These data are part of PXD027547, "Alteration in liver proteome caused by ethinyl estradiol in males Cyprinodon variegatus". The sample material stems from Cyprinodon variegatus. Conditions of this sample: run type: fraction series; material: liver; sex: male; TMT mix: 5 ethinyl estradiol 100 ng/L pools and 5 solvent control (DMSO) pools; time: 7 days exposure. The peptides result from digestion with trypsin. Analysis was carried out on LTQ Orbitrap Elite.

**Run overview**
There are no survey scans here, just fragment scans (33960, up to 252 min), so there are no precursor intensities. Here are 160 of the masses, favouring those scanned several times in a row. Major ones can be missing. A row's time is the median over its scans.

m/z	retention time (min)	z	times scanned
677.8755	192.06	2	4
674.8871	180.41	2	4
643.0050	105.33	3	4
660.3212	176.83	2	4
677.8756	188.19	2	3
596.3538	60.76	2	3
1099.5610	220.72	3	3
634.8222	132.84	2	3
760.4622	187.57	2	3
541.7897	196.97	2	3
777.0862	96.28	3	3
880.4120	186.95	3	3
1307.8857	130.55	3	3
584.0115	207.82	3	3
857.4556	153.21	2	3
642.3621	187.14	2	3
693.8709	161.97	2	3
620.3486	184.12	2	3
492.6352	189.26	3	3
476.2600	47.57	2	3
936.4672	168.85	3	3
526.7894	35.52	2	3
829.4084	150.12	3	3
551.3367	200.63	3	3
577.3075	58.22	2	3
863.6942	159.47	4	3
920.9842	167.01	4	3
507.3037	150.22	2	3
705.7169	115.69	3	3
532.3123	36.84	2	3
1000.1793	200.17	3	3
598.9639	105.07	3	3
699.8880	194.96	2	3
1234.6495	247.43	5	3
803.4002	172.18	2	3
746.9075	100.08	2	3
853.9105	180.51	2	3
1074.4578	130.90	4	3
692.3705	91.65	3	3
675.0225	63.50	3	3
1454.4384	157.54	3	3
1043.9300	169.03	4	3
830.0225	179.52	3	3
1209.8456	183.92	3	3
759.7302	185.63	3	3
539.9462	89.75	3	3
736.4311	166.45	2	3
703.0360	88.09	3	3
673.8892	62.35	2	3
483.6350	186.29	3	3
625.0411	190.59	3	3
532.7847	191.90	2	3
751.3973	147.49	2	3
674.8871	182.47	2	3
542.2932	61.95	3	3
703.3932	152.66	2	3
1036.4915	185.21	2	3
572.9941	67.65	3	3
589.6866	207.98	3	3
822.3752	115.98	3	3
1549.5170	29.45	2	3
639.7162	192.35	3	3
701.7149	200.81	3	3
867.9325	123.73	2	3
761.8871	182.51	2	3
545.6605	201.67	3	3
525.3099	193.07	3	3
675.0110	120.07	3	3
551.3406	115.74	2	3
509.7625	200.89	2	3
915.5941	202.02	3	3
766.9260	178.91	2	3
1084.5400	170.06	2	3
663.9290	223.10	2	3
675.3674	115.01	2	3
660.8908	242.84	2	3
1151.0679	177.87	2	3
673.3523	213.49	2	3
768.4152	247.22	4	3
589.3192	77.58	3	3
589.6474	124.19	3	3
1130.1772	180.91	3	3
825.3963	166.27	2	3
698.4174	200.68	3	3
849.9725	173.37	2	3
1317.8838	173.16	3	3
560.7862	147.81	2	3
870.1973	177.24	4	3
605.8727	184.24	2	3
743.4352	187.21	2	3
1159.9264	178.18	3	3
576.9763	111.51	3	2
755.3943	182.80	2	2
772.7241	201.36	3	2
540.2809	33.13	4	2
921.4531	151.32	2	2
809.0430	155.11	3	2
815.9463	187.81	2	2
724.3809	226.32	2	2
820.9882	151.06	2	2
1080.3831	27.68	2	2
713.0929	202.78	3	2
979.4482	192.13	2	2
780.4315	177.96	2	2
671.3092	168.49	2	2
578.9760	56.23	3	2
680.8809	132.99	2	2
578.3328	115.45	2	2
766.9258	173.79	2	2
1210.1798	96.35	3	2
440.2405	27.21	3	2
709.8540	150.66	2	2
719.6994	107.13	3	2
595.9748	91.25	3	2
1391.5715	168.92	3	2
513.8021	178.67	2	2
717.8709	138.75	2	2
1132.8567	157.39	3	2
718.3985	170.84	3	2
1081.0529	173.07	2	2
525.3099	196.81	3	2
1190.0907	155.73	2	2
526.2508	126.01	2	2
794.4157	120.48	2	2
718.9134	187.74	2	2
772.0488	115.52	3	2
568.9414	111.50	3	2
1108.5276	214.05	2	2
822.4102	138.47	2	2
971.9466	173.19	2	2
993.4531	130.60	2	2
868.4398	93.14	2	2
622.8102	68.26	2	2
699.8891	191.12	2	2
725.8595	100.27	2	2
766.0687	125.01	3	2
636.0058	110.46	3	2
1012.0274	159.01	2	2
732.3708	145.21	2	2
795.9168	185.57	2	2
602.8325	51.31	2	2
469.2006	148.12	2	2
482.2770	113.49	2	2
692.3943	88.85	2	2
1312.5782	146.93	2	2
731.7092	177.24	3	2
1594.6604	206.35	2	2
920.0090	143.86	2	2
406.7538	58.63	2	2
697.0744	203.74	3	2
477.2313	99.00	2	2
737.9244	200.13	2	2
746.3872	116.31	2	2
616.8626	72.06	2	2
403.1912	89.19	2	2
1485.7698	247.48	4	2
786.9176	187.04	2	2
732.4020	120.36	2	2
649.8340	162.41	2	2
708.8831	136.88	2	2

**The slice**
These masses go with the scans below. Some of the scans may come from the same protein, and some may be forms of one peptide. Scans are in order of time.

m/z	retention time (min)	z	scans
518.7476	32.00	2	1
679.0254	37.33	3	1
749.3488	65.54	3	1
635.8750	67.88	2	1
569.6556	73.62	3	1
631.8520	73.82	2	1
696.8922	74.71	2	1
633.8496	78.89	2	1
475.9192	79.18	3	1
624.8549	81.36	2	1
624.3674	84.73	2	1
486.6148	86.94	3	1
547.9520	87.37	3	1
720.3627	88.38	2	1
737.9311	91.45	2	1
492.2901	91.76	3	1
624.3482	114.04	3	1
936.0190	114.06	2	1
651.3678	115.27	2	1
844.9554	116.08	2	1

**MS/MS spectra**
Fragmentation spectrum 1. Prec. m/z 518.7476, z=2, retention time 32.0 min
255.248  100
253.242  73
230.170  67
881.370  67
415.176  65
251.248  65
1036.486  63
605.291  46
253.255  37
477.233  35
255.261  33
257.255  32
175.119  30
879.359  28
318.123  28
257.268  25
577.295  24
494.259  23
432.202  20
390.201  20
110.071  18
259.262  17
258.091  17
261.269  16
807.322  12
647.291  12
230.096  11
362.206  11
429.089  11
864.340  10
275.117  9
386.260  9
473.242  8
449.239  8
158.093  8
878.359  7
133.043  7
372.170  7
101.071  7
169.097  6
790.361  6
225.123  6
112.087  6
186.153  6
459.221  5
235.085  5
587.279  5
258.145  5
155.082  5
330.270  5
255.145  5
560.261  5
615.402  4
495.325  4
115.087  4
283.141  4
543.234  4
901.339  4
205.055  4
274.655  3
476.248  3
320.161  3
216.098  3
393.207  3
First choice: none found

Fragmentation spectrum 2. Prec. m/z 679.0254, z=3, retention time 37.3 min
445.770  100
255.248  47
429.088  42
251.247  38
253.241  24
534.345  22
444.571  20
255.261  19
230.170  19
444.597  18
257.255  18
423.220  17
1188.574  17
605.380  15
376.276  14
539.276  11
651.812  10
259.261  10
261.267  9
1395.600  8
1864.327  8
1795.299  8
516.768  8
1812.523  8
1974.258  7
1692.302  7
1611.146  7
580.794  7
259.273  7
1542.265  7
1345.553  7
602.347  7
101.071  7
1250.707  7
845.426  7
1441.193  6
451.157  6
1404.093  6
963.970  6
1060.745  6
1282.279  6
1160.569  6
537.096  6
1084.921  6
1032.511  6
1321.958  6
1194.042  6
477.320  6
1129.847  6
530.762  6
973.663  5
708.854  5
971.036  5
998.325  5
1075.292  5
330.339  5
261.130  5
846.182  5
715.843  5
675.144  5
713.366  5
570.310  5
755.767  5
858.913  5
First choice: (+229.16)-DRTQDSQQNQAGTK(+229.16)
Assignment confidence: confident
Other candidates: n/a
From: LRP chaperone MESD (A0A3Q2D674)
Peak identities: [(534.345, "y3"), (230.170, "tag ion"), (423.220, "b5++"), (1188.574, "b8"), (605.380, "y4"), (376.276, "y1"), (651.812, "b9++"), (602.347, "b3"), (101.071, "imm(Q)"), (845.426, "b5"), (477.320, "y2"), (530.762, "b7++"), (708.854, "y11-NH3++"), (715.843, "b10++"), (713.366, "b4-NH3")]

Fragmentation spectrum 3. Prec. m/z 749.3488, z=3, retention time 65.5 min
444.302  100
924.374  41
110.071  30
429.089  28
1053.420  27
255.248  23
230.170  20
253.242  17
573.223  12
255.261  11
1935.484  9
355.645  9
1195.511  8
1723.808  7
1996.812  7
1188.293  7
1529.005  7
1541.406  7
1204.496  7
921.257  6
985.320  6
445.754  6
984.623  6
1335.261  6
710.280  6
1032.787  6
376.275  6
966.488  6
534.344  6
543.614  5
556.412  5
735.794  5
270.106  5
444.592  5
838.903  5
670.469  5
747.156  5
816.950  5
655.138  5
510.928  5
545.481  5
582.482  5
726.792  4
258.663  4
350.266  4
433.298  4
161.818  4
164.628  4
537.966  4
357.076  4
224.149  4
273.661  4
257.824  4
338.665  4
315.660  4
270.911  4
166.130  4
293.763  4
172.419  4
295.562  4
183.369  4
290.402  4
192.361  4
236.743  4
First choice: HGC(+57.02)AFHVDEVQTGGGC(+57.02)TGK(+229.16)
Assignment confidence: fairly confident
Other candidates: n/a
From: 4-aminobutyrate aminotransferase (A0A3Q2EGD5)
Peak identities: [(924.374, "b8"), (110.071, "imm(H)"), (1053.420, "b9"), (230.170, "tag ion"), (573.223, "b5"), (355.645, "b6++"), (710.280, "b6"), (376.275, "y1"), (966.488, "y8"), (534.344, "y3"), (433.298, "y2")]

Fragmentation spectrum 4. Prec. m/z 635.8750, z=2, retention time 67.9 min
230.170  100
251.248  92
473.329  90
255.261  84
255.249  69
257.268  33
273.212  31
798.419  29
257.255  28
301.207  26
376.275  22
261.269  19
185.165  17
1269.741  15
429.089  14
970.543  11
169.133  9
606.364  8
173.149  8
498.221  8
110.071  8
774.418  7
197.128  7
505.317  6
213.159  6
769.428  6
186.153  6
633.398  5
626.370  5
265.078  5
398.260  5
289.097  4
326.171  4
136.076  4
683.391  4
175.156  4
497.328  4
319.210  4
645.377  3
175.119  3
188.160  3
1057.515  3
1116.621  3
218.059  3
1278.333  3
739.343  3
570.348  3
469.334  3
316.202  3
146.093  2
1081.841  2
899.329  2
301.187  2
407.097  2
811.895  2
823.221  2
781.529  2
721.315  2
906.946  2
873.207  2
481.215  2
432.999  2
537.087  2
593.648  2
First choice: (+229.16)-APVEGDPK(+229.16)
Assignment confidence: confident
Other candidates: n/a
From: Rh50-like protein (A0A3Q2D529)
Peak identities: [(230.170, "tag ion"), (473.329, "y2"), (273.212, "a1"), (798.419, "b6"), (301.207, "b1"), (376.275, "y1"), (970.543, "y7"), (498.221, "internal PVEGD"), (774.418, "y5"), (626.370, "b4"), (398.260, "b2"), (326.171, "internal PVE"), (683.391, "b5"), (497.328, "b3"), (645.377, "y4"), (570.348, "y3-H2O"), (469.334, "a3")]

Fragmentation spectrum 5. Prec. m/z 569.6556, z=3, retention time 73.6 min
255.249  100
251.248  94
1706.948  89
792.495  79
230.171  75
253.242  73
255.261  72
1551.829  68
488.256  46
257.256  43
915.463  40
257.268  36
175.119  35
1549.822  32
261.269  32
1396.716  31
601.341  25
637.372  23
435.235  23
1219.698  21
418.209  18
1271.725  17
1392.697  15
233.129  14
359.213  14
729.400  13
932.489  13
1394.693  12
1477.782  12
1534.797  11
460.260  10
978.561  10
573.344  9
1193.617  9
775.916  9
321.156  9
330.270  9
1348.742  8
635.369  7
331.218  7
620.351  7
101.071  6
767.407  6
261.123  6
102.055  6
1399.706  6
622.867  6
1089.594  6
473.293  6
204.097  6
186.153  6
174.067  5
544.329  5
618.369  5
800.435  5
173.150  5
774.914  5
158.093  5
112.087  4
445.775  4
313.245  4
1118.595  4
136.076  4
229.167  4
First choice: (+229.16)-EELQADK(+229.16)PYR
Assignment confidence: confident
Other candidates: n/a
From: 4-aminobutyrate aminotransferase (A0A3Q2EGD5)
Peak identities: [(1706.948, "parent"), (792.495, "y4"), (230.171, "tag ion"), (488.256, "b2"), (915.463, "b6"), (175.119, "y1"), (601.341, "b3"), (435.235, "y3"), (1219.698, "y8"), (418.209, "y3-NH3"), (359.213, "b1"), (729.400, "b4"), (460.260, "a2"), (978.561, "y6"), (573.344, "a3"), (321.156, "y2-NH3"), (1348.742, "y9"), (331.218, "a1"), (101.071, "imm(Q)"), (102.055, "imm(E)"), (1089.594, "y7-NH3"), (544.329, "internal ADK(+229.16)"), (800.435, "b5"), (158.093, "y1-NH3"), (112.087, "imm(R-NH3)"), (136.076, "imm(Y)")]

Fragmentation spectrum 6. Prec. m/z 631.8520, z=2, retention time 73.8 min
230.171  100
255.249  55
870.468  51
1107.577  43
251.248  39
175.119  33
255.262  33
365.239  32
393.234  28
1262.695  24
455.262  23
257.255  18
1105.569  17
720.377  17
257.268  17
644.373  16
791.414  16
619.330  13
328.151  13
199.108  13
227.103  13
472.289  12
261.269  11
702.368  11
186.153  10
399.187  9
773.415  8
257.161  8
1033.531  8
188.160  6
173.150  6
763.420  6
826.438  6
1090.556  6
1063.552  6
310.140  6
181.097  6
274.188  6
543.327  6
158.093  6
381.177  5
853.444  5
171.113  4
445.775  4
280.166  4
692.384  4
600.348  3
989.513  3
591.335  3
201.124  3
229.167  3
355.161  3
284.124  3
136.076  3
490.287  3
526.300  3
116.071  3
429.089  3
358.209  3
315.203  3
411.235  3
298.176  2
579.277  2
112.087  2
First choice: (+229.16)-YPETAPTVR
Assignment confidence: confident
Other candidates: n/a
From: Ubiquitin-conjugating enzyme E2 variant 2 (A0A3Q2E9C8)
Peak identities: [(230.171, "tag ion"), (870.468, "y8"), (175.119, "y1"), (365.239, "a1"), (393.234, "b1"), (1262.695, "parent"), (455.262, "y4-NH3"), (720.377, "b4"), (644.373, "y6"), (791.414, "b5"), (619.330, "b3"), (328.151, "internal PET"), (472.289, "y4"), (702.368, "b4-H2O"), (399.187, "internal PETA"), (773.415, "y7"), (257.161, "y2-NH3"), (763.420, "a5"), (310.140, "internal PET-H2O"), (274.188, "y2"), (543.327, "y5"), (158.093, "y1-NH3"), (853.444, "y8-NH3"), (280.166, "internal PTV-H2O"), (692.384, "a4"), (989.513, "b7"), (591.335, "a3"), (136.076, "imm(Y)"), (490.287, "b2"), (526.300, "y5-NH3"), (358.209, "y3-NH3"), (298.176, "internal PTV"), (112.087, "imm(R-NH3)")]

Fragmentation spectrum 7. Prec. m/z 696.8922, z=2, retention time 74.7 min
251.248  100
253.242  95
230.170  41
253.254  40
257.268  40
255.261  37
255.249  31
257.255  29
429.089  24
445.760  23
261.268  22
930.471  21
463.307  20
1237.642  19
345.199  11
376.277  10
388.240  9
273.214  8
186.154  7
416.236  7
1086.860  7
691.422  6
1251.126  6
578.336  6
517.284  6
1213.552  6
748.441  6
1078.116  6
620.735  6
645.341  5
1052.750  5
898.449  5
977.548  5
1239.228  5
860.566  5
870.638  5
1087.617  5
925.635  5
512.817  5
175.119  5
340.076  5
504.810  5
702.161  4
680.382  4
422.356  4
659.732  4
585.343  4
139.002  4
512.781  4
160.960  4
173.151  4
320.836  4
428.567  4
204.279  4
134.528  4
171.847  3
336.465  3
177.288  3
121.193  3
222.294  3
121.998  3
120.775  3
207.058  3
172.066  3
First choice: (+229.16)-DATQGLDSK(+229.16)
Assignment confidence: fairly confident
Other candidates: n/a
From: Dehydrogenase/reductase (SDR family) member 1 (A0A3Q2CI36)
Peak identities: [(230.170, "tag ion"), (930.471, "b7"), (463.307, "y2"), (345.199, "b1"), (376.277, "y1"), (388.240, "a2"), (416.236, "b2"), (691.422, "y4"), (578.336, "y3"), (517.284, "b3"), (748.441, "y5"), (645.341, "b4"), (977.548, "y7")]

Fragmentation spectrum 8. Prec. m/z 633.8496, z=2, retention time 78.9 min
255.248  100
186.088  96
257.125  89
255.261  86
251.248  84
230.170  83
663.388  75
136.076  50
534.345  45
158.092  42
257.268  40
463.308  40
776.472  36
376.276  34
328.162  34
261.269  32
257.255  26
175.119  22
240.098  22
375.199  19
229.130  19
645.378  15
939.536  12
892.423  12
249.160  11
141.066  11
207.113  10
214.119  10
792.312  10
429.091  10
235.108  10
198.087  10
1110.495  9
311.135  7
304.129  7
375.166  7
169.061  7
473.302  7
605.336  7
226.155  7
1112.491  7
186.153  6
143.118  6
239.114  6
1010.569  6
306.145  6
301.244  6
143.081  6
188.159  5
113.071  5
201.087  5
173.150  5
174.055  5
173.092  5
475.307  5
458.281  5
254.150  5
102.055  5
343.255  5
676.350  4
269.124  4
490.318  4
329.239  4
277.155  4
First choice: NAAAYIEASK(+229.16)
Assignment confidence: confident
Other candidates: n/a
From: ATP synthase subunit d, mitochondrial (A0A3Q2EHS2)
Peak identities: [(186.088, "b2"), (257.125, "b3"), (230.170, "tag ion"), (663.388, "y4"), (136.076, "imm(Y)"), (534.345, "y3"), (158.092, "a2"), (463.308, "y2"), (776.472, "y5"), (376.276, "y1"), (328.162, "b4"), (240.098, "b3-NH3"), (229.130, "a3"), (645.378, "y4-H2O"), (939.536, "y6"), (249.160, "internal YI-CO"), (207.113, "internal AY-CO"), (214.119, "internal AAA"), (235.108, "internal AY"), (311.135, "b4-NH3"), (169.061, "b2-NH3"), (239.114, "b3-H2O"), (1010.569, "y7"), (306.145, "internal AAY"), (143.081, "internal AA"), (201.087, "internal EA"), (173.092, "internal EA-CO"), (102.055, "imm(E)"), (277.155, "internal YI")]

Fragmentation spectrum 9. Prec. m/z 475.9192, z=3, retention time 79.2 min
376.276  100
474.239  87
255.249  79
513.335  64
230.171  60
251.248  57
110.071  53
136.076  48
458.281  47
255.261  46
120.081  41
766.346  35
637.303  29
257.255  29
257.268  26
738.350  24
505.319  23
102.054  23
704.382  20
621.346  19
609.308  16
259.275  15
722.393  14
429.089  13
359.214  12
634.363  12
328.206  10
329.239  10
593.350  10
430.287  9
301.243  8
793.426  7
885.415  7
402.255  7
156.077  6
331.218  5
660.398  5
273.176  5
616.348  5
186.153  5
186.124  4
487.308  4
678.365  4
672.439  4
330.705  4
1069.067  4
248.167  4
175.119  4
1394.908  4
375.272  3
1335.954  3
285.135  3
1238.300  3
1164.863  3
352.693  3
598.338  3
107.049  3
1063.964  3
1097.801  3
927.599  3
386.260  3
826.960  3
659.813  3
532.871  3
First choice: (+229.16)-EDYEFHK(+229.16)
Assignment confidence: confident
Other candidates: n/a
From: Zgc:152830 (A0A3Q2CDE8)
Peak identities: [(376.276, "y1"), (474.239, "b2"), (513.335, "y2"), (230.171, "tag ion"), (110.071, "imm(H)"), (136.076, "imm(Y)"), (120.081, "imm(F)"), (766.346, "b4"), (637.303, "b3"), (738.350, "a4"), (102.054, "imm(E)"), (609.308, "a3"), (359.214, "b1"), (331.218, "a1"), (660.398, "y3"), (330.705, "y3++"), (285.135, "internal FH")]
Looks chimeric with: (+229.16)-VEYTAEEK(+229.16) (3+, m/z 476.27): b2 458.281, y2 505.319, b3 621.346, y3 634.363, b4 722.393, b5 793.426

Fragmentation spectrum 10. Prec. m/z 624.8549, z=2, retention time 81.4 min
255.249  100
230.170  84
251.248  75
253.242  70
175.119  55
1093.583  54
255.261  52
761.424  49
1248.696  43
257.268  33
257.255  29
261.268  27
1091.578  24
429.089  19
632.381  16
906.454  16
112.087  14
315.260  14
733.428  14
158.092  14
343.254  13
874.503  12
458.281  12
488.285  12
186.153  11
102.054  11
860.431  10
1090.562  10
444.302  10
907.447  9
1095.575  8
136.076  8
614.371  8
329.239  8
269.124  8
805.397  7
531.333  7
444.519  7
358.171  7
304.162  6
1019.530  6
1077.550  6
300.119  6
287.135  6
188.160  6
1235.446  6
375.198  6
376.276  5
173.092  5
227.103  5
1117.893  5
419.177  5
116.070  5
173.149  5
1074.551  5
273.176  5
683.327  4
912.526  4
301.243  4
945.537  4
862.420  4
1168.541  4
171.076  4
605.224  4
First choice: (+229.16)-LTSTELAER
Assignment confidence: confident
Other candidates: n/a
From: Metaxin 2 (A0A3Q2DSL8)
Peak identities: [(230.170, "tag ion"), (175.119, "y1"), (761.424, "b5"), (1248.696, "parent"), (632.381, "b4"), (906.454, "y8"), (112.087, "imm(R-NH3)"), (315.260, "a1"), (733.428, "a5"), (158.092, "y1-NH3"), (343.254, "b1"), (874.503, "b6"), (488.285, "y4"), (102.054, "imm(E)"), (444.302, "b2"), (614.371, "b4-H2O"), (805.397, "y7"), (531.333, "b3"), (358.171, "y3-NH3"), (304.162, "y2"), (287.135, "y2-NH3"), (375.198, "y3"), (419.177, "internal TSTE"), (945.537, "b7")]

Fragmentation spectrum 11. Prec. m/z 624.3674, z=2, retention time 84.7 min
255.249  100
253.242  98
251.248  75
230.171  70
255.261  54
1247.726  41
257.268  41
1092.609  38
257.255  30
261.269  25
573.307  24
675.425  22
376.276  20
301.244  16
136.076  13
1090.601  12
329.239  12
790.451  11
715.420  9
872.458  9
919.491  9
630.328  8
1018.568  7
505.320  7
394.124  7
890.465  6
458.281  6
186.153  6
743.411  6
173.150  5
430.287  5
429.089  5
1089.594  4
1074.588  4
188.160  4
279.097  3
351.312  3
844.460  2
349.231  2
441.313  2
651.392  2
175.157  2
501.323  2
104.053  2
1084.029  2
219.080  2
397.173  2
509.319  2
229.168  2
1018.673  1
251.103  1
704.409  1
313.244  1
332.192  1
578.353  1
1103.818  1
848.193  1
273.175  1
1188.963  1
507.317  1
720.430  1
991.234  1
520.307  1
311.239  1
First choice: (+229.16)-VEDGLEK(+229.16)
Assignment confidence: confident
Other candidates: n/a
From: catechol O-methyltransferase (A0A3Q2G899)
Peak identities: [(230.171, "tag ion"), (1247.726, "parent"), (573.307, "b3"), (675.425, "y4"), (376.276, "y1"), (301.244, "a1"), (329.239, "b1"), (790.451, "y5"), (715.420, "a5"), (872.458, "b6"), (919.491, "y6"), (630.328, "b4"), (505.320, "y2"), (458.281, "b2"), (743.411, "b5"), (430.287, "a2"), (844.460, "a6")]

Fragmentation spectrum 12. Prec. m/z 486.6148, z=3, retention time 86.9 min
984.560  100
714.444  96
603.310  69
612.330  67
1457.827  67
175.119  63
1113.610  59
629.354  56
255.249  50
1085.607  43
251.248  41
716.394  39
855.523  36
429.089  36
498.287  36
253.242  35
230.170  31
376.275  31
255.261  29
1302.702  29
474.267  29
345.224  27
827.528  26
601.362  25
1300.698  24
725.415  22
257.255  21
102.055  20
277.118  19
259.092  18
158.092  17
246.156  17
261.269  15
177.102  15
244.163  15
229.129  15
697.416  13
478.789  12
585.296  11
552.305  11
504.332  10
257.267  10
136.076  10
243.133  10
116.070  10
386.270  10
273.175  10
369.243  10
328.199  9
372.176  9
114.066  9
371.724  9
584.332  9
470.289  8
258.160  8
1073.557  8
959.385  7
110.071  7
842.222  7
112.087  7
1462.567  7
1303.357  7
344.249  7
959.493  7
First choice: (+229.16)-RENLLEEVAR
Assignment confidence: confident
Other candidates: n/a
From: 4-aminobutyrate aminotransferase (A0A3Q2EGD5)
Peak identities: [(984.560, "b6"), (603.310, "y5"), (612.330, "b3-NH3"), (1457.827, "parent"), (175.119, "y1"), (1113.610, "b7"), (629.354, "b3"), (716.394, "y6"), (855.523, "b5"), (498.287, "b2-NH3"), (230.170, "tag ion"), (474.267, "y4"), (345.224, "y3"), (827.528, "a5"), (601.362, "a3"), (725.415, "b4-NH3"), (102.055, "imm(E)"), (259.092, "internal EE"), (158.092, "y1-NH3"), (246.156, "y2"), (229.129, "y2-NH3"), (585.296, "y5-H2O"), (243.133, "internal LE"), (386.270, "b1"), (328.199, "y3-NH3"), (372.176, "internal LEE"), (371.724, "b4++"), (258.160, "b2++"), (112.087, "imm(R-NH3)")]

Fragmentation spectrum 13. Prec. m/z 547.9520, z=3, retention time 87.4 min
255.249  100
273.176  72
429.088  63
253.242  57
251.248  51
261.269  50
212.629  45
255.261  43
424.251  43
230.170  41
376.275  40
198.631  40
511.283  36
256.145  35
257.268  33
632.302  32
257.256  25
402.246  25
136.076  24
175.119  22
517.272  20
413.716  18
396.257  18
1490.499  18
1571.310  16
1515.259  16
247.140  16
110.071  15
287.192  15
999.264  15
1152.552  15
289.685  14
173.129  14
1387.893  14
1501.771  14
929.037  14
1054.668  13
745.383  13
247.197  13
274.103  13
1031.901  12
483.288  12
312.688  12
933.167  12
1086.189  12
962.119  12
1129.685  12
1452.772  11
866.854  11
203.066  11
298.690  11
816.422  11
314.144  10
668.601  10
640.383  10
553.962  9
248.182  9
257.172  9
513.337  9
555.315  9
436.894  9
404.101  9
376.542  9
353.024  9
First choice: (+229.16)-GHSLSDALDDVQR
Assignment confidence: confident
Other candidates: n/a
From: Metaxin 2 (A0A3Q2DSL8)
Peak identities: [(212.629, "b2++"), (424.251, "b2"), (230.170, "tag ion"), (511.283, "b3"), (256.145, "b3++"), (632.302, "y5"), (402.246, "y3"), (175.119, "y1"), (517.272, "y4"), (413.716, "b6++"), (396.257, "a2"), (247.140, "b3-H2O++"), (110.071, "imm(H)"), (287.192, "b1"), (745.383, "y6"), (274.103, "internal SDA"), (483.288, "a3"), (312.688, "b4++"), (816.422, "y7")]

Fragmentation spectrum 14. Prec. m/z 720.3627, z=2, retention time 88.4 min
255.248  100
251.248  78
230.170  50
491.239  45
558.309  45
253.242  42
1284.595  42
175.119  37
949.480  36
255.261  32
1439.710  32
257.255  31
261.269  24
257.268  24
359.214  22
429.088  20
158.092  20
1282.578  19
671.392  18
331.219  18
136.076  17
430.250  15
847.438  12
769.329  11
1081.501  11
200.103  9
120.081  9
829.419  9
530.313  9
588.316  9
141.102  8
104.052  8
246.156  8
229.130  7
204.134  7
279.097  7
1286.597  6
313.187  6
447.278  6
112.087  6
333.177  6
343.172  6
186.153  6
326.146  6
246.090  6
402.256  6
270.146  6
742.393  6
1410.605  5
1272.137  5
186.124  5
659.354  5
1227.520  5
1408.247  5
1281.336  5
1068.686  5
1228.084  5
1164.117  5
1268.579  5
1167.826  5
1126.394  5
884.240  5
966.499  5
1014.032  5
First choice: (+229.16)-EAQLYDMNAR
Assignment confidence: confident
Other candidates: n/a
From: Alpha-N-acetylglucosaminidase (A0A3Q2FPF7)
Peak identities: [(230.170, "tag ion"), (491.239, "y4"), (558.309, "b3"), (175.119, "y1"), (949.480, "b6"), (1439.710, "parent"), (359.214, "b1"), (158.092, "y1-NH3"), (671.392, "b4"), (331.219, "a1"), (136.076, "imm(Y)"), (430.250, "b2"), (769.329, "y6"), (1081.501, "y9"), (530.313, "a3"), (104.052, "imm(M)"), (246.156, "y2"), (229.130, "y2-NH3"), (313.187, "internal AQL"), (112.087, "imm(R-NH3)"), (343.172, "y3-NH3"), (402.256, "a2")]

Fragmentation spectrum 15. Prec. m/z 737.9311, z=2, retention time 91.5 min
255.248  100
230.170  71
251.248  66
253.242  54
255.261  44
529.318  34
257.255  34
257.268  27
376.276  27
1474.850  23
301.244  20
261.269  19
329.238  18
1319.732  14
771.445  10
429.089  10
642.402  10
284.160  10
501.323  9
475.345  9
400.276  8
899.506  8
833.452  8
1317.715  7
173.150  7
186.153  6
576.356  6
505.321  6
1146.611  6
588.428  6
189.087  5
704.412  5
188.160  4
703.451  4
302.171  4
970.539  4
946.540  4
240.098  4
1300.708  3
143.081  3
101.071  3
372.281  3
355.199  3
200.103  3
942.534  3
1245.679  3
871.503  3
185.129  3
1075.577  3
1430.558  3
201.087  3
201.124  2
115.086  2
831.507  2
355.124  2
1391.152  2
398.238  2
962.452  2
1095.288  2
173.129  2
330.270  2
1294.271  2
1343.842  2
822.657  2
First choice: (+229.16)-VAEIEQAEK(+229.16)
Assignment confidence: confident
Other candidates: n/a
From: T-complex protein 1 subunit beta (A0A3Q2G3T1)
Peak identities: [(230.170, "tag ion"), (529.318, "b3"), (376.276, "y1"), (1474.850, "parent"), (301.244, "a1"), (329.238, "b1"), (771.445, "b5"), (642.402, "b4"), (501.323, "a3"), (400.276, "b2"), (899.506, "b6"), (833.452, "y5"), (576.356, "y3"), (505.321, "y2"), (1146.611, "y8"), (704.412, "y4"), (970.539, "b7"), (946.540, "y6"), (101.071, "imm(Q)"), (372.281, "a2"), (871.503, "a6"), (1075.577, "y7")]

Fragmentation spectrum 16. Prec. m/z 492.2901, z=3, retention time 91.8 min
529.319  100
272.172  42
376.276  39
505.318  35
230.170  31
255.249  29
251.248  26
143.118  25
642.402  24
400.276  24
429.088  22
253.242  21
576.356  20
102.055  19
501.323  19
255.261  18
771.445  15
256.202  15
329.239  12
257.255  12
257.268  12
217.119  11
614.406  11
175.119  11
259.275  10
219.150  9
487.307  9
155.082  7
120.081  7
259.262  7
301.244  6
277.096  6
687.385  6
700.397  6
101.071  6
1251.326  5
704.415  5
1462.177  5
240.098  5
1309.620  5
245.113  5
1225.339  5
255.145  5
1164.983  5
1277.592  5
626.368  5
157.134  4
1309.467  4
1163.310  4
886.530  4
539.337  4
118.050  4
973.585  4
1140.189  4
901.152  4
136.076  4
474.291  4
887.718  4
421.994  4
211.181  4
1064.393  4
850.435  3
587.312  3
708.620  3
Same neutral mass as scan 15, at another charge and at about the same time. Shared peaks include scan 15's b2, b3, b4, b5, y1, y2, y3 and y4.
First choice: (+229.16)-VAEIEQAEK(+229.16)
Assignment confidence: confident
Other candidates: n/a
From: T-complex protein 1 subunit beta (A0A3Q2G3T1)
Peak identities: [(529.319, "b3"), (376.276, "y1"), (505.318, "y2"), (230.170, "tag ion"), (642.402, "b4"), (400.276, "b2"), (576.356, "y3"), (102.055, "imm(E)"), (501.323, "a3"), (771.445, "b5"), (329.239, "b1"), (614.406, "a4"), (487.307, "y2-H2O"), (301.244, "a1"), (687.385, "y4-NH3"), (101.071, "imm(Q)"), (704.415, "y4")]

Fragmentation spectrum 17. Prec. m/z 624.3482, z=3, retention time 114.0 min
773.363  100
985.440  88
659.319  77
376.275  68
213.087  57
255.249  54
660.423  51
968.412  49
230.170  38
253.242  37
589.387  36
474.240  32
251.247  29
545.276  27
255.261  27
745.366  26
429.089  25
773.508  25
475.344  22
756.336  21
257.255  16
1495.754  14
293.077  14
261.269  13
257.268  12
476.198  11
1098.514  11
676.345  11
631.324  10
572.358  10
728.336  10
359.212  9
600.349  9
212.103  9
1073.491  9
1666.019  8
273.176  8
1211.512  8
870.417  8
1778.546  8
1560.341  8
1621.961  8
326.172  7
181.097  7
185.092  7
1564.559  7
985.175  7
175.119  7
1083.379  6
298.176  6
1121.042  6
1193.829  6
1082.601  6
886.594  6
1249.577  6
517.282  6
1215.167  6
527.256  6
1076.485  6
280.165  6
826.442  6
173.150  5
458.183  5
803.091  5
First choice: (+229.16)-EDANNPDILANVK(+229.16)
Assignment confidence: confident
Other candidates: n/a
From: RRM domain-containing protein (A0A3Q2DX40)
Peak identities: [(773.363, "b5"), (985.440, "b7"), (659.319, "b4"), (376.275, "y1"), (213.087, "internal PD"), (660.423, "y4"), (968.412, "b7-NH3"), (230.170, "tag ion"), (589.387, "y3"), (474.240, "b2"), (545.276, "b3"), (745.366, "a5"), (773.508, "y5"), (475.344, "y2"), (756.336, "b5-NH3"), (1495.754, "b12"), (631.324, "a4"), (572.358, "y3-NH3"), (359.212, "b1"), (212.103, "internal NP"), (870.417, "b6"), (326.172, "internal PDI"), (185.092, "internal PD-CO"), (886.594, "y6"), (517.282, "a3")]

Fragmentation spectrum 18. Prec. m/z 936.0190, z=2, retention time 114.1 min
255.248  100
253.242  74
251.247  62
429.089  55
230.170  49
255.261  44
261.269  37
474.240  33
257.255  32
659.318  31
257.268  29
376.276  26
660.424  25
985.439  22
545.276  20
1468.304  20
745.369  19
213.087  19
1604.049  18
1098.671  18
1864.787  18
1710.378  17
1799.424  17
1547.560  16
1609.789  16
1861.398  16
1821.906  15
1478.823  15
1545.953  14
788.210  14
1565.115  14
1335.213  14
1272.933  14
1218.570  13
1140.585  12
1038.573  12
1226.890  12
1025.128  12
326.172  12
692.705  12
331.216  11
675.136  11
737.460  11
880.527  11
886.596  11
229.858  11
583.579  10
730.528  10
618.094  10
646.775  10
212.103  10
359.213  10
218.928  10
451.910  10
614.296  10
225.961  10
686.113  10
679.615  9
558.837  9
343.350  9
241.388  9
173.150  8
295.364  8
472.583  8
Same neutral mass as scan 17, in a different charge state and at about the same time. Shared peaks include scan 17's b1, b2, b3, b4, b7, y1, y4 and y6.
First choice: (+229.16)-EDANNPDILANVK(+229.16)
Assignment confidence: confident
Other candidates: n/a
From: RRM domain-containing protein (A0A3Q2DX40)
Peak identities: [(230.170, "tag ion"), (474.240, "b2"), (659.318, "b4"), (376.276, "y1"), (660.424, "y4"), (985.439, "b7"), (545.276, "b3"), (1098.671, "y8"), (331.216, "a1"), (886.596, "y6"), (359.213, "b1")]

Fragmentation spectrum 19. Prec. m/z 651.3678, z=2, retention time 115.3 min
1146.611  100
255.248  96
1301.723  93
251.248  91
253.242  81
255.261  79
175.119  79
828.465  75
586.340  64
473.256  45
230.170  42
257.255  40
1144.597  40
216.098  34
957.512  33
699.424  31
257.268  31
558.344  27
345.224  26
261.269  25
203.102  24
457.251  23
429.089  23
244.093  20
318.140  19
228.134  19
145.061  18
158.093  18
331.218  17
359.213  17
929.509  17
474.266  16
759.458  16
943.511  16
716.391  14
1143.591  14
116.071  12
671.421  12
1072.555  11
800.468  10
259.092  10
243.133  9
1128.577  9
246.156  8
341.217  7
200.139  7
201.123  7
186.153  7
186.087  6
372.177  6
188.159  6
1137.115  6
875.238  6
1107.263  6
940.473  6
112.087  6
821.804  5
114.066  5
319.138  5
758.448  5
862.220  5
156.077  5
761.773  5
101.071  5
Compared with scan 12, this peptide measures about 156.10 Da lighter. The peaks in common include scan 12's y1, y2, y3, y4 and y6. Moved by the same mass: that scan's b3 to 473.256 (b2 here), b5 to 699.424 (b4 here), b6 to 828.465 (b5 here), b7 to 957.512 (b6 here).
First choice: (+229.16)-ENLLEEVAR
Assignment confidence: confident
Other candidates: n/a
From: 4-aminobutyrate aminotransferase (A0A3Q2EGD5)
Peak identities: [(1301.723, "parent"), (175.119, "y1"), (828.465, "b5"), (586.340, "b3"), (473.256, "b2"), (230.170, "tag ion"), (957.512, "b6"), (699.424, "b4"), (558.344, "a3"), (345.224, "y3"), (158.093, "y1-NH3"), (331.218, "a1"), (359.213, "b1"), (929.509, "a6"), (474.266, "y4"), (716.391, "y6"), (800.468, "a5"), (246.156, "y2"), (341.217, "internal NLL"), (372.177, "internal LEE"), (112.087, "imm(R-NH3)")]

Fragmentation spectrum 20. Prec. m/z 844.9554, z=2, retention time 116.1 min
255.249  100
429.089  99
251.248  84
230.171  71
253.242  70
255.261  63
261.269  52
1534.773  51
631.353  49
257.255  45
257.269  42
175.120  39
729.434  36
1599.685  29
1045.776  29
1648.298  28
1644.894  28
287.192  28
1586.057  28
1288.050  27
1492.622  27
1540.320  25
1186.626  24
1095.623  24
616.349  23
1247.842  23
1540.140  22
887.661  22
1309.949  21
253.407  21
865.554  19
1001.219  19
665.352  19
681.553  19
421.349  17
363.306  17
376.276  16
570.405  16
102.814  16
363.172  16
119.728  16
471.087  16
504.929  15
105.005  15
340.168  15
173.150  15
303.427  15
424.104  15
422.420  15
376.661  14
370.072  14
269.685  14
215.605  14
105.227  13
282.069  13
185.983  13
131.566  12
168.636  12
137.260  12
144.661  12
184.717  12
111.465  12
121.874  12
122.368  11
First choice: (+229.16)-GLESIVDDQVTQR
Assignment confidence: tentative
Other candidates: n/a
From: Glycerol-3-phosphate acyltransferase 3 (A0A3Q2DEG1), if the peptide is right
Peak identities: [(230.171, "tag ion"), (631.353, "y5"), (175.120, "y1"), (729.434, "b5"), (287.192, "b1"), (1186.626, "b9"), (616.349, "b4")]

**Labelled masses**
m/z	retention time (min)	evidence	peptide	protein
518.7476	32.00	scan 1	not assigned	-
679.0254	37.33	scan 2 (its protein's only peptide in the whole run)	(+229.16)-DRTQDSQQNQAGTK(+229.16)	LRP chaperone MESD (A0A3Q2D674) (rests on one peptide)
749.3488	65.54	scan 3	HGC(+57.02)AFHVDEVQTGGGC(+57.02)TGK(+229.16)	4-aminobutyrate aminotransferase (A0A3Q2EGD5)
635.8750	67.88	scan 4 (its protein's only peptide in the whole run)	(+229.16)-APVEGDPK(+229.16)	Rh50-like protein (A0A3Q2D529) (rests on one peptide)
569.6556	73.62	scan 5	(+229.16)-EELQADK(+229.16)PYR	4-aminobutyrate aminotransferase (A0A3Q2EGD5)
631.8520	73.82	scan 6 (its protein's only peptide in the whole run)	(+229.16)-YPETAPTVR	Ubiquitin-conjugating enzyme E2 variant 2 (A0A3Q2E9C8) (rests on one peptide)
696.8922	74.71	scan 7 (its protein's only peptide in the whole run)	(+229.16)-DATQGLDSK(+229.16)	Dehydrogenase/reductase (SDR family) member 1 (A0A3Q2CI36) (rests on one peptide)
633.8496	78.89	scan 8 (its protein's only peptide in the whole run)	NAAAYIEASK(+229.16)	ATP synthase subunit d, mitochondrial (A0A3Q2EHS2) (rests on one peptide)
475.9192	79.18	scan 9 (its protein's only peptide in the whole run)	(+229.16)-EDYEFHK(+229.16)	Zgc:152830 (A0A3Q2CDE8) (rests on one peptide)
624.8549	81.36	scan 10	(+229.16)-LTSTELAER	Metaxin 2 (A0A3Q2DSL8)
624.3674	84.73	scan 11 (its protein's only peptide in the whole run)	(+229.16)-VEDGLEK(+229.16)	catechol O-methyltransferase (A0A3Q2G899) (rests on one peptide)
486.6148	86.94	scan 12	(+229.16)-RENLLEEVAR	4-aminobutyrate aminotransferase (A0A3Q2EGD5)
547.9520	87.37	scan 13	(+229.16)-GHSLSDALDDVQR	Metaxin 2 (A0A3Q2DSL8)
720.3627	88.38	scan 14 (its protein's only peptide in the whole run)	(+229.16)-EAQLYDMNAR	Alpha-N-acetylglucosaminidase (A0A3Q2FPF7) (rests on one peptide)
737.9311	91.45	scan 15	(+229.16)-VAEIEQAEK(+229.16)	T-complex protein 1 subunit beta (A0A3Q2G3T1)
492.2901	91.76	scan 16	(+229.16)-VAEIEQAEK(+229.16)	T-complex protein 1 subunit beta (A0A3Q2G3T1)
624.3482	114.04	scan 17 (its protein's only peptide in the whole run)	(+229.16)-EDANNPDILANVK(+229.16)	RRM domain-containing protein (A0A3Q2DX40) (rests on one peptide)
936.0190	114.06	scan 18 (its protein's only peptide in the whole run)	(+229.16)-EDANNPDILANVK(+229.16)	RRM domain-containing protein (A0A3Q2DX40) (rests on one peptide)
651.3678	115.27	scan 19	(+229.16)-ENLLEEVAR	4-aminobutyrate aminotransferase (A0A3Q2EGD5)
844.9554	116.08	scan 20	(+229.16)-GLESIVDDQVTQR (uncertain)	Glycerol-3-phosphate acyltransferase 3 (A0A3Q2DEG1), if the peptide is right

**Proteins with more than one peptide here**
- Scans 3, 5, 12 and 19: 4 peptides of 4-aminobutyrate aminotransferase (A0A3Q2EGD5). These scans cover residues 136-154, 185-194 and 218-227 of its 317 residues.
- Scans 10 and 13: 2 peptides of Metaxin 2 (A0A3Q2DSL8). These scans cover residues 40-52 and 167-175 of its 199 residues.